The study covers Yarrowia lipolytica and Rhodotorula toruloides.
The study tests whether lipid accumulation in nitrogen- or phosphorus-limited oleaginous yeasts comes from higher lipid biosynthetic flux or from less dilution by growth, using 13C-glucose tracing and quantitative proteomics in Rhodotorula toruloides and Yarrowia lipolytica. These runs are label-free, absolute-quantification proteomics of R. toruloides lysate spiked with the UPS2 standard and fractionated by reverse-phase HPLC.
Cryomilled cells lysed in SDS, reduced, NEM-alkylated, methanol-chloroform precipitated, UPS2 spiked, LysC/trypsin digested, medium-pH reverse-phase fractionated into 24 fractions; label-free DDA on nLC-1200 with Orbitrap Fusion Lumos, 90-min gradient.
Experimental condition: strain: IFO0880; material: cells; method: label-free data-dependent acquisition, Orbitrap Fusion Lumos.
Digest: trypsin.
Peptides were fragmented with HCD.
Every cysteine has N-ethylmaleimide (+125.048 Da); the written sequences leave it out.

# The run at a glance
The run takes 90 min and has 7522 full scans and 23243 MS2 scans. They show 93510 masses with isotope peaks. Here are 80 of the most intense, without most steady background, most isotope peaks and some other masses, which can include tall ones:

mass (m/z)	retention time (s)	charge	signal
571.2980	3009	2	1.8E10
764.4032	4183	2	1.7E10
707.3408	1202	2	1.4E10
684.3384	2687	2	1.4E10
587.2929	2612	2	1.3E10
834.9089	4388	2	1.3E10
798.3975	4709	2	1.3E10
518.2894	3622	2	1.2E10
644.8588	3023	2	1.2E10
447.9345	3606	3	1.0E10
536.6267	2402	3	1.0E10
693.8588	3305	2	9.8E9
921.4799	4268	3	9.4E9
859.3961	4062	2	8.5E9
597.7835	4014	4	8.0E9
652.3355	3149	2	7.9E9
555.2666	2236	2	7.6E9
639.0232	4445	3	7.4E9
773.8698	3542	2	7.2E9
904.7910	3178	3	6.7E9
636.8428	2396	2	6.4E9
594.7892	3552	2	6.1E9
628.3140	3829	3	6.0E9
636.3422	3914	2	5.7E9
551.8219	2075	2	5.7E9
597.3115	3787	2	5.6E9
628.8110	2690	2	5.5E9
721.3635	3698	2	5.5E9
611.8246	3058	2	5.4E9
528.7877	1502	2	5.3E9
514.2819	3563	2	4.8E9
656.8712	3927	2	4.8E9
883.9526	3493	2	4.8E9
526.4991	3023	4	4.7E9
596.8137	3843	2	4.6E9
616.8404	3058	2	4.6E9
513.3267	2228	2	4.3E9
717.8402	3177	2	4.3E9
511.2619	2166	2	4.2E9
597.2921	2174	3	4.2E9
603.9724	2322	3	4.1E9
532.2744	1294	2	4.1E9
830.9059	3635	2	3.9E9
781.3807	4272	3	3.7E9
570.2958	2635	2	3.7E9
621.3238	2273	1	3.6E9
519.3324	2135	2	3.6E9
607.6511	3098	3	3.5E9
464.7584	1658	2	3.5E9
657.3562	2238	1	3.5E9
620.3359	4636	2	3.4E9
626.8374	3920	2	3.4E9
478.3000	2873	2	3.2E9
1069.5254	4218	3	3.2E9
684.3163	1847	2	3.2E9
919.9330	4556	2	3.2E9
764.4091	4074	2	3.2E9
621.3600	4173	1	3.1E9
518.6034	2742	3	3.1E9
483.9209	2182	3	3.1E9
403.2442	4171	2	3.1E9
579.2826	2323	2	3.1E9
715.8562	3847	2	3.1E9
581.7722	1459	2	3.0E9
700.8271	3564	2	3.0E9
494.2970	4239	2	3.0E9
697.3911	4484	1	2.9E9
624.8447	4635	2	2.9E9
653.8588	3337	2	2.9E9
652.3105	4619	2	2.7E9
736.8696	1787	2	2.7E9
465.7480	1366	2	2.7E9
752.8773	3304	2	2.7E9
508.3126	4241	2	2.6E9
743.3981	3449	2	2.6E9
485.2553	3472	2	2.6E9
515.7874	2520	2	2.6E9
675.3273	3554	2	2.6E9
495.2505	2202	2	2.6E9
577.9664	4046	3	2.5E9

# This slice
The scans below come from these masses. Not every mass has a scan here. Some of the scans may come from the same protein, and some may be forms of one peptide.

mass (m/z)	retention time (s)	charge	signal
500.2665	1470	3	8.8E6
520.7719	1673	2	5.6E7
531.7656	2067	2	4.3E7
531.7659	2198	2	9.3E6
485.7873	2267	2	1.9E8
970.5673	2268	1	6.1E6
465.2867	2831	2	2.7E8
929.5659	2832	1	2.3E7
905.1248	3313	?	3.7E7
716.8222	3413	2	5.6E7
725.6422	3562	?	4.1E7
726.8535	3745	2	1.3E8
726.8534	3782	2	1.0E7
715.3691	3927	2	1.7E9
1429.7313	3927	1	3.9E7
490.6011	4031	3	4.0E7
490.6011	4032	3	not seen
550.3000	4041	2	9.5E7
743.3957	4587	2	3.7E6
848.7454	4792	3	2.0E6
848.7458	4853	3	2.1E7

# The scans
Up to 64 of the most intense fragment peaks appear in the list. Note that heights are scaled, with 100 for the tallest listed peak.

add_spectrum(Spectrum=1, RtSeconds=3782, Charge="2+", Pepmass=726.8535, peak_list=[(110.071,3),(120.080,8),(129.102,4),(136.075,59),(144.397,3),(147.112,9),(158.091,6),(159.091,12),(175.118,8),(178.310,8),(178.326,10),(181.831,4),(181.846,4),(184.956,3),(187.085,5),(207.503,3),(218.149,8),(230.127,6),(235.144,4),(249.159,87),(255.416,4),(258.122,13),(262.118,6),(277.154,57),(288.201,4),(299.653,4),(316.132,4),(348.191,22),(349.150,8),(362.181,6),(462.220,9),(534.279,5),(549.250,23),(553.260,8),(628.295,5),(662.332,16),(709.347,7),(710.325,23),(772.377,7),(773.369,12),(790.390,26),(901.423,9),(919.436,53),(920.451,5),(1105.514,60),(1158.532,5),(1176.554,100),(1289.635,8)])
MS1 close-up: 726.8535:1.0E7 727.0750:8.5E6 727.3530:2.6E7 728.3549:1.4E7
First choice: YLAWEQLSDEAK - 0.99
Marked peaks: y10 = 1176.554, a2 = 249.159, y9 = 1105.514, imm(Y) = 136.075, b2 = 277.154, y8 = 919.436, y7 = 790.390, y5 = 549.250, b3 = 348.191, y6 = 662.332, int. AW = 258.122, imm(W) = 159.091, y4 = 462.220, y1 = 147.112, y8-H2O = 901.423, y2 = 218.149, y11 = 1289.635, y9 2+ = 553.260, y7-H2O = 772.377, int. AW-CO = 230.127, y10-H2O = 1158.532, y1-H2O = 129.102

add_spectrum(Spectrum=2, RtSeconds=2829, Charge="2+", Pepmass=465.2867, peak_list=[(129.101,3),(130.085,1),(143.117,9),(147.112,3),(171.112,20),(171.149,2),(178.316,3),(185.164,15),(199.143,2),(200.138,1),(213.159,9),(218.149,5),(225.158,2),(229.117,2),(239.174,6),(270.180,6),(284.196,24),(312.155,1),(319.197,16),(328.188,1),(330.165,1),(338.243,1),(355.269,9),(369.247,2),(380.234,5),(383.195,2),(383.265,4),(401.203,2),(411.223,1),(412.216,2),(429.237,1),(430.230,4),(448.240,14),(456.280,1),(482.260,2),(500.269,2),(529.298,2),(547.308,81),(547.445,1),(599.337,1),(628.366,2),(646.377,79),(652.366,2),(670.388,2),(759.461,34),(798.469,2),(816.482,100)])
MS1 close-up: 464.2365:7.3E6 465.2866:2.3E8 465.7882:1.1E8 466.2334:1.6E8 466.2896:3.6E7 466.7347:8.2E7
First choice: LGLVVETAK - 0.99
Marked peaks: y8 = 816.482, y5 = 547.308, y6 = 646.377, y7 = 759.461, b3 = 284.196, b2 = 171.112, y3 = 319.197, int. LV-CO = 185.164, y4 = 448.240, a2 = 143.117, a4 = 355.269, int. LV = 213.159, int. GLV = 270.180, y7 2+ = 380.234, y2 = 218.149, y4-H2O = 430.230, b4 = 383.265, y1 = 147.112, y1-H2O = 129.101, y8-H2O = 798.469, y5-H2O = 529.298, int. VE = 229.117, int. GLVV = 369.247, int. VETA = 401.203, y6-H2O = 628.366, int. VV-CO = 171.149, int. VV = 199.143, p-H2O 2+ = 456.280, int. VVET = 429.237, y1-NH3 = 130.085, y2-H2O = 200.138, int. VET = 330.165, int. VVE = 328.188, int. VET-H2O = 312.155

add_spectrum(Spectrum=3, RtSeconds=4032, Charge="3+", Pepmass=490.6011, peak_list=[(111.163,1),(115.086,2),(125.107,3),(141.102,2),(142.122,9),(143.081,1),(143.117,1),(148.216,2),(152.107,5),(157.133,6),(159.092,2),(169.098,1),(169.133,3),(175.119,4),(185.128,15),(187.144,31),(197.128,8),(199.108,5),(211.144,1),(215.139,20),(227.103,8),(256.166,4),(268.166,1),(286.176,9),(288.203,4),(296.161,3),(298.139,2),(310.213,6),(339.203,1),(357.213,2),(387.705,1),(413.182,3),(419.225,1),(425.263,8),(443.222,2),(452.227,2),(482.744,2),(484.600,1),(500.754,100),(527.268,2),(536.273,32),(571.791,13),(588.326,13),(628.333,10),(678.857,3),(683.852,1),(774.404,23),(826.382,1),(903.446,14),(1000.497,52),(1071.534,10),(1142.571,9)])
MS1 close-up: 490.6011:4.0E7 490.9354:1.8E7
First choice: LTLAAPEWYHLR - 0.99
Marked peaks: y7 2+ = 500.754, y7 = 1000.497, y8 2+ = 536.273, a2 = 187.144, y5 = 774.404, b2 = 215.139, int. LA = 185.128, y6 = 903.446, y9 2+ = 571.791, y4 = 588.326, y10 2+ = 628.333, y8 = 1071.534, y9 = 1142.571, int. TLA = 286.176, int. PE = 227.103, y3 = 425.263, b2-H2O = 197.128, int. LA-CO = 157.133, b3-H2O = 310.213, int. PE-CO = 199.108, int. LAA = 256.166, y1 = 175.119, y2 = 288.203, y11 2+ = 678.857, int. PEW = 413.182, int. TLAA = 357.213, imm(W) = 159.092, y6-H2O 2+ = 443.222, y6 2+ = 452.227, int. AA-CO = 115.086, int. AP-CO = 141.102, y8-H2O 2+ = 527.268, int. APE = 298.139, y5 2+ = 387.705, int. AP = 169.098, y10 3+ = 419.225, int. TLA-H2O = 268.166, p-H2O 3+ = 484.600, int. AA = 143.081

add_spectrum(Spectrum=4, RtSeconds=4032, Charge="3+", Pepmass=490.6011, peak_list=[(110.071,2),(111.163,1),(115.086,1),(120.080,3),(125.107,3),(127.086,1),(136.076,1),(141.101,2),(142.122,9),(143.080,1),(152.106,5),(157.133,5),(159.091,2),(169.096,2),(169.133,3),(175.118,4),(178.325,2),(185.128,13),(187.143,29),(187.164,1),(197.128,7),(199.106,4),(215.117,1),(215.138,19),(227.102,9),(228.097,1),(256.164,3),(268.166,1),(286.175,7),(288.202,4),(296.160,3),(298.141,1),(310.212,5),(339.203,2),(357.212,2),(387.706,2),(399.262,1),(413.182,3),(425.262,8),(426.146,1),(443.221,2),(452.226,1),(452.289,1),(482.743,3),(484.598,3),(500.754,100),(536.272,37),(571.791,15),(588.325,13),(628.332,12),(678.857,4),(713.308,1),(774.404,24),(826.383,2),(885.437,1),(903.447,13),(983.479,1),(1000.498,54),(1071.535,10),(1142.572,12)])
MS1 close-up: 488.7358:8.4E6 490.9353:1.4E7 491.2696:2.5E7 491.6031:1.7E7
The same precursor as scan 3 and at about the same time. Recurring here: scan 3's y7, y7 2+, y8, y8 2+, y9, y9 2+, y10 2+ and y11 2+.
First choice: LTLAAPEWYHLR - 0.99
Marked peaks: y7 2+ = 500.754, y7 = 1000.498, y8 2+ = 536.272, a2 = 187.143, y5 = 774.404, b2 = 215.138, y9 2+ = 571.791, y4 = 588.325, int. LA = 185.128, y6 = 903.447, y10 2+ = 628.332, y9 = 1142.572, y8 = 1071.535, int. PE = 227.102, y3 = 425.262, b2-H2O = 197.128, int. TLA = 286.175, b3-H2O = 310.212, int. LA-CO = 157.133, y11 2+ = 678.857, int. PE-CO = 199.106, y1 = 175.118, y2 = 288.202, int. LAA = 256.164, p-H2O 3+ = 484.598, int. PEW = 413.182, imm(H) = 110.071, y6-H2O 2+ = 443.221, int. TLAA = 357.212, y5 2+ = 387.706, int. PEWYHL = 826.383, imm(W) = 159.091, int. AP-CO = 141.101, int. AP = 169.096, int. AA-CO = 115.086, y6 2+ = 452.226, int. AA = 143.080, imm(Y) = 136.076, b5-H2O = 452.289, y7-NH3 = 983.479, y6-H2O = 885.437, int. TLA-H2O = 268.166, int. APE = 298.141, b4 = 399.262, int. PEWYH = 713.308

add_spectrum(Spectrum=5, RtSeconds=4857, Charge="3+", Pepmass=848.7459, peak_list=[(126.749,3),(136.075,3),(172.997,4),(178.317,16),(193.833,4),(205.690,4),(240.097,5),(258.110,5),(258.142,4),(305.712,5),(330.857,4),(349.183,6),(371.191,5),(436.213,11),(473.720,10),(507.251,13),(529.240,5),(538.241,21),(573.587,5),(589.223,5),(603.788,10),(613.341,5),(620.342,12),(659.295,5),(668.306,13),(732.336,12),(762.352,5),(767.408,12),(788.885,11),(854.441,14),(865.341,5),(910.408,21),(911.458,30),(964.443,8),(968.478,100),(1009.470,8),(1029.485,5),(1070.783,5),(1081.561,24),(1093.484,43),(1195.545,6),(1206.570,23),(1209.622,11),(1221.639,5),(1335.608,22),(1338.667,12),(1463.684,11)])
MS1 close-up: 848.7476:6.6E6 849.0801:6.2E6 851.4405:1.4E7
First choice: RSLEEM[Oxidation]TTEIEQLGGSFLASSSR - 0.99
Marked peaks: y10 = 968.478, b9 = 1093.484, y9 = 911.458, y11 = 1081.561, b10 = 1206.570, b11 = 1335.608, b9-H2O 2+ = 538.241, y8 = 854.441, y5 = 507.251, b11 2+ = 668.306, b12 2+ = 732.336, y13 = 1338.667, y6 = 620.342, y7 = 767.408, b13 2+ = 788.885, y12 = 1209.622, y4 = 436.213, b12 = 1463.684, b10 2+ = 603.788, b8-H2O 2+ = 473.720, b8 = 964.443, y3 = 349.183, b6 = 762.352, int. EQ = 258.110, int. EQ-H2O = 240.097, b9-CH4SO = 1029.485, b11-H2O 2+ = 659.295, int. IEQ = 371.191

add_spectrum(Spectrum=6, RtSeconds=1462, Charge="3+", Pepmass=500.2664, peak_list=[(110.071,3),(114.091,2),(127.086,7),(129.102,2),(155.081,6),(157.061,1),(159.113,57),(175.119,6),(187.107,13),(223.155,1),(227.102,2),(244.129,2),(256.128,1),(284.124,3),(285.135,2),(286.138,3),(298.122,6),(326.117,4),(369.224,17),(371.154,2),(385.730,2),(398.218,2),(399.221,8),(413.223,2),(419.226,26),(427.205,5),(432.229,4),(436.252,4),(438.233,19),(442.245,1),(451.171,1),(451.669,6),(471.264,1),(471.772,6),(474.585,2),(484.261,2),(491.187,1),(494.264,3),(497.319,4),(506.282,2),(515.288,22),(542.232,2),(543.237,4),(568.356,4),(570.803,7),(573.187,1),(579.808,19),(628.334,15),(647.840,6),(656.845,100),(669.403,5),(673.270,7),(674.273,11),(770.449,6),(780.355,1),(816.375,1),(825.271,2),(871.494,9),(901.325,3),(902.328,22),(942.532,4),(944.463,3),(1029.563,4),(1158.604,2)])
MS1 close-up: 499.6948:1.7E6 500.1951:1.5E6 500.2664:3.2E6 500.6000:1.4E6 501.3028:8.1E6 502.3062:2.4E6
First choice: SPPSTSTAVSRSPPK - 0.50
Marked peaks: y10 2+ = 515.288, y9 2+ = 471.772, y7 = 770.449, y10 = 1029.563, y9 = 942.532, p-H2O 3+ = 494.264, y1-H2O = 129.102, y10-H2O 2+ = 506.282, y7 2+ = 385.730

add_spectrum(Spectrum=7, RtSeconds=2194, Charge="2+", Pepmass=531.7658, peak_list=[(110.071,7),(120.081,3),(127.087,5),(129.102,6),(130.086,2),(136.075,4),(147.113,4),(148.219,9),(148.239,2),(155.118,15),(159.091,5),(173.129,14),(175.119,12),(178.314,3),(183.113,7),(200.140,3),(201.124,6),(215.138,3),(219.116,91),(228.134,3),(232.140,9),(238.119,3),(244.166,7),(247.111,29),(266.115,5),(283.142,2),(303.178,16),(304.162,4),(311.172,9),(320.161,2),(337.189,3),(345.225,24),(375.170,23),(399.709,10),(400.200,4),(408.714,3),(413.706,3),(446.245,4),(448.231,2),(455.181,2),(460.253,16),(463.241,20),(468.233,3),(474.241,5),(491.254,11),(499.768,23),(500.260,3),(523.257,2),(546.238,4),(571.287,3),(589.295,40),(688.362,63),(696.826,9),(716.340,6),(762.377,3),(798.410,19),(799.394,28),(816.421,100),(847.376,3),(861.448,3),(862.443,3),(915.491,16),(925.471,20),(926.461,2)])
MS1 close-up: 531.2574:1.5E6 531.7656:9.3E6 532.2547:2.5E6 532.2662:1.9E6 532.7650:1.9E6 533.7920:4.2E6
First choice: M[Oxidation]VQVEDLGR - 0.99
Marked peaks: y7 = 816.421, a2 = 219.116, y6 = 688.362, y5 = 589.295, b2 = 247.111, y7-NH3 = 799.394, y3 = 345.225, p-CH4SO 2+ = 499.768, b3 = 375.170, y7-H2O = 798.410, y8 = 915.491, y4 = 460.253, y1 = 175.119, y7-H2O 2+ = 399.709, b3-CH4SO = 311.172, y2 = 232.140, b2-CH4SO = 183.113, b4 = 474.241, a4 = 446.245, y7-NH3 2+ = 400.200, int. VQ-CO = 200.140, y7 2+ = 408.714, y5-H2O = 571.287, int. VQ = 228.134, p-NH3 2+ = 523.257

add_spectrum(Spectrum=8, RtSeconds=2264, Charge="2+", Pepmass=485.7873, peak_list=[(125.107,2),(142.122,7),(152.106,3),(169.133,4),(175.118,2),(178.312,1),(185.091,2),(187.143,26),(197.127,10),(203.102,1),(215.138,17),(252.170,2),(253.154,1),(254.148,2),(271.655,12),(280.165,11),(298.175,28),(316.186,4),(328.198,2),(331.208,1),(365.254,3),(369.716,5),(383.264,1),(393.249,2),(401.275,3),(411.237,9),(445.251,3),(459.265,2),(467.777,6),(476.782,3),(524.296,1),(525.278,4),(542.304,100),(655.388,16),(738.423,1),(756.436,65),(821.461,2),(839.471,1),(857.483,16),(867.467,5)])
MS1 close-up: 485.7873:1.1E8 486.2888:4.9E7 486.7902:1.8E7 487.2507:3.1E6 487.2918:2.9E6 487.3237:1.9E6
First choice: LTTLPNGVR - 0.99
Marked peaks: y5 = 542.304, y7 = 756.436, b3-H2O = 298.175, a2 = 187.143, b2 = 215.138, y8 = 857.483, y6 = 655.388, y5 2+ = 271.655, b2-H2O = 197.127, y7-H2O 2+ = 369.716, b3 = 316.186, y5-NH3 = 525.278, p-H2O 2+ = 476.782, y4 = 445.251, y6 2+ = 328.198, y1 = 175.118, int. TT-H2O = 185.091, y7-H2O = 738.423, y8-H2O = 839.471, int. TT = 203.102, y3 = 331.208

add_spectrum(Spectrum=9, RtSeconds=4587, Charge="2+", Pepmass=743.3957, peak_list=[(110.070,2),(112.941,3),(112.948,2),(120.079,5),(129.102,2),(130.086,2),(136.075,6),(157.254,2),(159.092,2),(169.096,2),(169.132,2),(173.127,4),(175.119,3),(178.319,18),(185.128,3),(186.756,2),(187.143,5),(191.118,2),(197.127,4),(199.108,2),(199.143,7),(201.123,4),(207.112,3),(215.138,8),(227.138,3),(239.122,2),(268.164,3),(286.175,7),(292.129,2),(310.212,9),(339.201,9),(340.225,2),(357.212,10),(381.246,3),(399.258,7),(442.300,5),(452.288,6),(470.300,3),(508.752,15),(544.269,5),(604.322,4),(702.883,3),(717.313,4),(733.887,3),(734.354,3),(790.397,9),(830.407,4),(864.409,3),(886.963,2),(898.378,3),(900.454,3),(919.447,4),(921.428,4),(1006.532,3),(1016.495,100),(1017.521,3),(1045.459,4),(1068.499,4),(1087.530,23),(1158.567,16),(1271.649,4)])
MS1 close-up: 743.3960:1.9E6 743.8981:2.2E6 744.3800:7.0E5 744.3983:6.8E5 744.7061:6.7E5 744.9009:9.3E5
Against scan 3, the neutral mass is about 16.00 Da heavier. Recurring here: scan 3's b2 and y1. Moved by the same mass, divided by the ion's charge: scan 3's y4 to 604.322, y5 to 790.397, y6 to 919.447, y7 to 1016.495, y7 2+ to 508.752.
First choice: LTLAAPEWYH[Oxidation]LR - 0.70
Marked peaks: y7 = 1016.495, y8 = 1087.530, y9 = 1158.567, y7 2+ = 508.752, int. TLAA = 357.212, y5 = 790.397, b3-H2O = 310.212, b2 = 215.138, int. TLA = 286.175, b4 = 399.258, imm(Y) = 136.075, b5-H2O = 452.288, y8 2+ = 544.269, a2 = 187.143, a5 = 442.300, b2-H2O = 197.127, y10 = 1271.649, y4 = 604.322, y6 = 919.447, int. LA = 185.128, y1 = 175.119, b4-H2O = 381.246, int. TLA-H2O = 268.164, b5 = 470.300, imm(H) = 110.070, int. AP = 169.096, imm(W) = 159.092

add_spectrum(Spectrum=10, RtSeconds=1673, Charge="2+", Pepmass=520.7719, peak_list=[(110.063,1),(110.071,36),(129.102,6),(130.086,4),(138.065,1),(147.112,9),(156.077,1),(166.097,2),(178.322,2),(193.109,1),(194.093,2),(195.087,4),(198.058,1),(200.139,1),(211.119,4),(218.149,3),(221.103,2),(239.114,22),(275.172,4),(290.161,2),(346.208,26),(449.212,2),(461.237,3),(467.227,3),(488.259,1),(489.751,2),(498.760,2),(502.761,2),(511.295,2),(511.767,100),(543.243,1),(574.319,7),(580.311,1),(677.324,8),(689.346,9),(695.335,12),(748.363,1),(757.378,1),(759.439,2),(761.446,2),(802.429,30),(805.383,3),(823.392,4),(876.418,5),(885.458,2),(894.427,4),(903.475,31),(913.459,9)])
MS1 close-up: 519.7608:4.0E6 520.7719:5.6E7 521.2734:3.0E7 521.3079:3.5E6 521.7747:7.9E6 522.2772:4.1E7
First choice: HTIDLDAGAK - 0.99
Marked peaks: p-H2O 2+ = 511.767, imm(H) = 110.071, y9 = 903.475, y8 = 802.429, y4 = 346.208, b2 = 239.114, b6 = 695.335, y7 = 689.346, y1 = 147.112, b6-H2O = 677.324, y6 = 574.319, y1-H2O = 129.102, b9-H2O = 876.418, y3 = 275.172, b8 = 823.392, a2 = 211.119, b9 = 894.427, y1-NH3 = 130.086, y2 = 218.149, b4 = 467.227, b8-H2O = 805.383, y5 = 461.237, b2-H2O = 221.103, b4-H2O = 449.212, y2-H2O = 200.139, b5 = 580.311, b7-H2O = 748.363

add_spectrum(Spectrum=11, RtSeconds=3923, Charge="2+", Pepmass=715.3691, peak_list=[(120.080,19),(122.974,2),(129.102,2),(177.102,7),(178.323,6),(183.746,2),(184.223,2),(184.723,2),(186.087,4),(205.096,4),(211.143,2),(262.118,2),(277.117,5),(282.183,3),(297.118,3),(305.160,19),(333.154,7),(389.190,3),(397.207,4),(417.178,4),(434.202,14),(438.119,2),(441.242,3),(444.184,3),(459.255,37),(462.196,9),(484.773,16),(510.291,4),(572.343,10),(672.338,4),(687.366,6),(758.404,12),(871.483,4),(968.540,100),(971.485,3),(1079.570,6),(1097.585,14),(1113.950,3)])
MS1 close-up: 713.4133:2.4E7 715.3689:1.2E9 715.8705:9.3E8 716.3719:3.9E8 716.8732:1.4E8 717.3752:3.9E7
First choice: AGGFEPLADLPTNK - 0.99
Marked peaks: y9 = 968.540, y4 = 459.255, a4 = 305.160, imm(F) = 120.080, y9 2+ = 484.773, y10 = 1097.585, a5 = 434.202, y7 = 758.404, y5 = 572.343, b5 = 462.196, int. GF-CO = 177.102, b4 = 333.154, y6 = 687.366, y10-H2O = 1079.570, int. FE = 277.117, int. PLAD = 397.207, int. PLADL = 510.291, b3 = 186.087, y8 = 871.483, int. GF = 205.096, b7 = 672.338, y4-H2O = 441.242, b10 = 971.485, b5-H2O = 444.184, int. PLA = 282.183, int. PL = 211.143, y1-H2O = 129.102, int. GGF = 262.118

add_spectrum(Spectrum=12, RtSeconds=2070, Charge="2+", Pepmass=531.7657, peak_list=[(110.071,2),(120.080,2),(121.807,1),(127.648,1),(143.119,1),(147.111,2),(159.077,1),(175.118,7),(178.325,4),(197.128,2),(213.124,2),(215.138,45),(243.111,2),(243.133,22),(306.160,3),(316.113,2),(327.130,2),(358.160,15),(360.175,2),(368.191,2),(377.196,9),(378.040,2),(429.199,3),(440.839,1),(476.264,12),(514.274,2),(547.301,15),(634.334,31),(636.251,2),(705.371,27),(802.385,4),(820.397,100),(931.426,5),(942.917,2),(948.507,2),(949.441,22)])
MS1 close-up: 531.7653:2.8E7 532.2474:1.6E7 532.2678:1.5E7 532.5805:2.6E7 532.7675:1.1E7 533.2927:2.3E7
First choice: LEDASAVAMR - 0.99
Marked peaks: y8 = 820.397, a2 = 215.138, y6 = 634.334, y7 = 705.371, b2 = 243.133, y9 = 949.441, b3 = 358.160, y5 = 547.301, y4 = 476.264, y3 = 377.196, y1 = 175.118, y9-H2O = 931.426, y8-H2O = 802.385, y2 = 306.160, b4 = 429.199, int. EDA = 316.113, int. AS = 159.077

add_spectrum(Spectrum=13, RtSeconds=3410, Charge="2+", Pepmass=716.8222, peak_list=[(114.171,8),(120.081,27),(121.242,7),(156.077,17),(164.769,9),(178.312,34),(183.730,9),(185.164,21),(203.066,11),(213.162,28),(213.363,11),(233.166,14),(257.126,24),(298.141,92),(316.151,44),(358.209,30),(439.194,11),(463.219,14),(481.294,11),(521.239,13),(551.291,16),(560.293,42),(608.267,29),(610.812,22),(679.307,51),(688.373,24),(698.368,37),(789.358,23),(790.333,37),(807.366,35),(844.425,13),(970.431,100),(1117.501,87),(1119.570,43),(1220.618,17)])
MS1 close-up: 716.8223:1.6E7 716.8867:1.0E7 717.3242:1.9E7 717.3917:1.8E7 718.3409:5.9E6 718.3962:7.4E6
First choice: DSIFYQASTYTH - 0.99
Marked peaks: y8 = 970.431, b3-H2O = 298.141, y9 = 1117.501, y6 = 679.307, b3 = 316.151, y7-NH3 = 790.333, y7 = 807.366, y5 = 608.267, imm(F) = 120.081, y2 = 257.126, y7-H2O = 789.358, y1 = 156.077, b4 = 463.219, y4 = 521.239, b2 = 203.066

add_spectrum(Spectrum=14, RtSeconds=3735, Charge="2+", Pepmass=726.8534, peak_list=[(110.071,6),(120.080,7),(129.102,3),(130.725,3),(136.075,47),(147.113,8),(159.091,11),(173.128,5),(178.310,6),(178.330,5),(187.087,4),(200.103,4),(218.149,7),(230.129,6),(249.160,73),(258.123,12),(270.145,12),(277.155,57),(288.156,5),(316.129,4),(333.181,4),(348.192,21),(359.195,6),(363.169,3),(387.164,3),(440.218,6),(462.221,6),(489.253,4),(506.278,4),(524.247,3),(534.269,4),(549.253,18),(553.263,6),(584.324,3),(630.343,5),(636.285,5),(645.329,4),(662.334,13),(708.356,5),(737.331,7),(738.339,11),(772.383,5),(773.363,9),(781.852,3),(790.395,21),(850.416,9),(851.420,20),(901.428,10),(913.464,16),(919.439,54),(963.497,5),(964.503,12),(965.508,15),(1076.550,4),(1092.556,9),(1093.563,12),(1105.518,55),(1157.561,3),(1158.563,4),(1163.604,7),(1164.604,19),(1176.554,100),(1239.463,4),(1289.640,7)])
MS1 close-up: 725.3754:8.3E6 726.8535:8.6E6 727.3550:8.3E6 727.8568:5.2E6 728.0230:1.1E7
The same precursor as scan 1. The peaks in common include scan 1's y5, y6, y7, y8, y9, y9 2+, y10 and y11.
First choice: YLAWEQLSDEAK - 0.99
Marked peaks: y10 = 1176.554, a2 = 249.160, b2 = 277.155, y9 = 1105.518, y8 = 919.439, imm(Y) = 136.075, y7 = 790.395, b3 = 348.192, y5 = 549.253, y6 = 662.334, int. AW = 258.123, imm(W) = 159.091, y8-H2O = 901.428, b6-H2O = 773.363, y1 = 147.113, y2 = 218.149, y11 = 1289.640, int. AW-CO = 230.129, y9 2+ = 553.263, y4 = 462.221, y7-H2O = 772.383, b4 = 534.269, a4 = 506.278, y11 2+ = 645.329, int. WE = 316.129, y1-H2O = 129.102, int. AWE = 387.164
Apparently also in the isolation window: SSIAQILTESSGEK [z=2] - b3 = 288.156, b4 = 359.195, y6 = 636.285, y7 = 737.331, y8 = 850.416, y9 = 963.497

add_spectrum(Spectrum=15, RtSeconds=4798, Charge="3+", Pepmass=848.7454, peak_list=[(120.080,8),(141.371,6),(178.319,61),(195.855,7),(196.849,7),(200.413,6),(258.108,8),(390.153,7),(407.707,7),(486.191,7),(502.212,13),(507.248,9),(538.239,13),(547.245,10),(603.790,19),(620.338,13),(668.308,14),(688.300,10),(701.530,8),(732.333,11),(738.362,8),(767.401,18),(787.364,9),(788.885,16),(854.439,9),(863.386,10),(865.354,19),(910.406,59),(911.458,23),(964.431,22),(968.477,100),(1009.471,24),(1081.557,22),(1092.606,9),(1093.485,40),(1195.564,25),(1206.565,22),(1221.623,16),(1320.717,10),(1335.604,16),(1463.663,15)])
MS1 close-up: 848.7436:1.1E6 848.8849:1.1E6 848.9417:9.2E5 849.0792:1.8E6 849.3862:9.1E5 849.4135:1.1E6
The same precursor as scan 5. Shared peaks include that scan's b13 2+, y5, y6, y7, y8, y9, y10 and y11.
First choice: RSLEEM[Oxidation]TTEIEQLGGSFLASSSR - 0.99
Marked peaks: y10 = 968.477, b9 = 1093.485, y9 = 911.458, b8 = 964.431, b10 = 1206.565, y11 = 1081.557, b10 2+ = 603.790, y7 = 767.401, b13 2+ = 788.885, b11 = 1335.604, b12 = 1463.663, b11 2+ = 668.308, b9-H2O 2+ = 538.239, y6 = 620.338, b12 2+ = 732.333, b7 = 863.386, b9 2+ = 547.245, y8 = 854.439, y5 = 507.248, int. EQ = 258.108, imm(F) = 120.080

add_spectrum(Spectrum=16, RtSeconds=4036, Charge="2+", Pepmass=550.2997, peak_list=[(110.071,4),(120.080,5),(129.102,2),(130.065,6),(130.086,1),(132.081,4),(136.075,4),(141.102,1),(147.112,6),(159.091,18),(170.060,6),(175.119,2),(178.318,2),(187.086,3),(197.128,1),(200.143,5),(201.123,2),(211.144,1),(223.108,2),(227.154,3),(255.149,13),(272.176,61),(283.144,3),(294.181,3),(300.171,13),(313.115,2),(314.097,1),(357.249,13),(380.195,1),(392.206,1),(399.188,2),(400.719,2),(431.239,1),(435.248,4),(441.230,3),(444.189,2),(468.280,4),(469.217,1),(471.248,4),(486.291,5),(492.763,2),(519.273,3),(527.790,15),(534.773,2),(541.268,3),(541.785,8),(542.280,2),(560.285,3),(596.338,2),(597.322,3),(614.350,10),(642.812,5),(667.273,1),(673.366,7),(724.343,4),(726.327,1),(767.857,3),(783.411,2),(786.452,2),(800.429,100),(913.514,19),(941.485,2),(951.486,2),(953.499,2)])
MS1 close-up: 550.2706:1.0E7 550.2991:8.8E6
First choice: WIWQEPIK - 0.99
Marked peaks: y6 = 800.429, a2 = 272.176, y7 = 913.514, imm(W) = 159.091, y3 = 357.249, b2 = 300.171, y5 = 614.350, p-NH3 2+ = 541.785, y1 = 147.112, y4 = 486.291, y4-H2O = 468.280, y5-NH3 = 597.322, y1-H2O = 129.102, int. WQE = 444.189, y5-H2O = 596.338, y6 2+ = 400.719, y1-NH3 = 130.086, int. PI = 211.144, b5-NH3 = 726.327, y6-NH3 2+ = 392.206

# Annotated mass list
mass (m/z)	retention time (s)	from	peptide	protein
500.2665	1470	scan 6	SPPSTSTAVSRSPPK (only a guess)	IPT/TIG domain-containing protein (A0A0K3CN29), if the peptide is right
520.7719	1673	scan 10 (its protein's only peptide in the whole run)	HTIDLDAGAK	RHTO0S14e00892g1_1 (A0A061BBB2) (rests on one peptide)
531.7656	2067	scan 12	LEDASAVAMR	IPT/TIG domain-containing protein (A0A0K3CN29)
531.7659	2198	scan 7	M[Oxidation]VQVEDLGR	Metalloenzyme, LuxS/M16 peptidase-like protein (A0A0K3CIU1)
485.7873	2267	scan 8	LTTLPNGVR	Metalloenzyme, LuxS/M16 peptidase-like protein (A0A0K3CIU1)
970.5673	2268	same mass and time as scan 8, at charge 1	LTTLPNGVR	Metalloenzyme, LuxS/M16 peptidase-like protein (A0A0K3CIU1)
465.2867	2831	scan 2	LGLVVETAK	UROD/MetE-like protein (A0A2T0AD11)
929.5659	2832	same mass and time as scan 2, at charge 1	LGLVVETAK	UROD/MetE-like protein (A0A2T0AD11)
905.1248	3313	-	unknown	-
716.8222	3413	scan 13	DSIFYQASTYTH	Metalloenzyme, LuxS/M16 peptidase-like protein (A0A0K3CIU1)
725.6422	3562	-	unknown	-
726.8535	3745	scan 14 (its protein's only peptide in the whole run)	YLAWEQLSDEAK	cystathionine gamma-lyase (A0A2T0A2E2) (rests on one peptide)
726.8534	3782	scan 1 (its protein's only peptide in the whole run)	YLAWEQLSDEAK	cystathionine gamma-lyase (A0A2T0A2E2) (rests on one peptide)
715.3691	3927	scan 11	AGGFEPLADLPTNK	UROD/MetE-like protein (A0A2T0AD11)
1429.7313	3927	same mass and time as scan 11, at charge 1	AGGFEPLADLPTNK	UROD/MetE-like protein (A0A2T0AD11)
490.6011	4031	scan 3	LTLAAPEWYHLR	UROD/MetE-like protein (A0A2T0AD11)
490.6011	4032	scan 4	LTLAAPEWYHLR	UROD/MetE-like protein (A0A2T0AD11)
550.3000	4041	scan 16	WIWQEPIK	RBR-type E3 ubiquitin transferase (A0A0K3CNY1)
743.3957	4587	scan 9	LTLAAPEWYH[Oxidation]LR (uncertain)	UROD/MetE-like protein (A0A2T0AD11), if the peptide is right
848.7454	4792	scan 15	RSLEEM[Oxidation]TTEIEQLGGSFLASSSR	Metalloenzyme, LuxS/M16 peptidase-like protein (A0A0K3CIU1)
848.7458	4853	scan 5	RSLEEM[Oxidation]TTEIEQLGGSFLASSSR	Metalloenzyme, LuxS/M16 peptidase-like protein (A0A0K3CIU1)

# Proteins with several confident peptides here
- Scans 2, 3, 4 and 11: 3 peptides of UROD/MetE-like protein (AAT19DRAFT_12920, A0A2T0AD11). These scans cover residues 151-162, 297-310 and 382-390 of its 396 residues. Scan 9 may belong here too.
- Scans 5, 7, 8, 13 and 15: 4 peptides of Metalloenzyme, LuxS/M16 peptidase-like protein (FGENESH: predicted gene_8.116, A0A0K3CIU1). These scans cover residues 40-48, 94-128 and 457-465 of its 543 residues.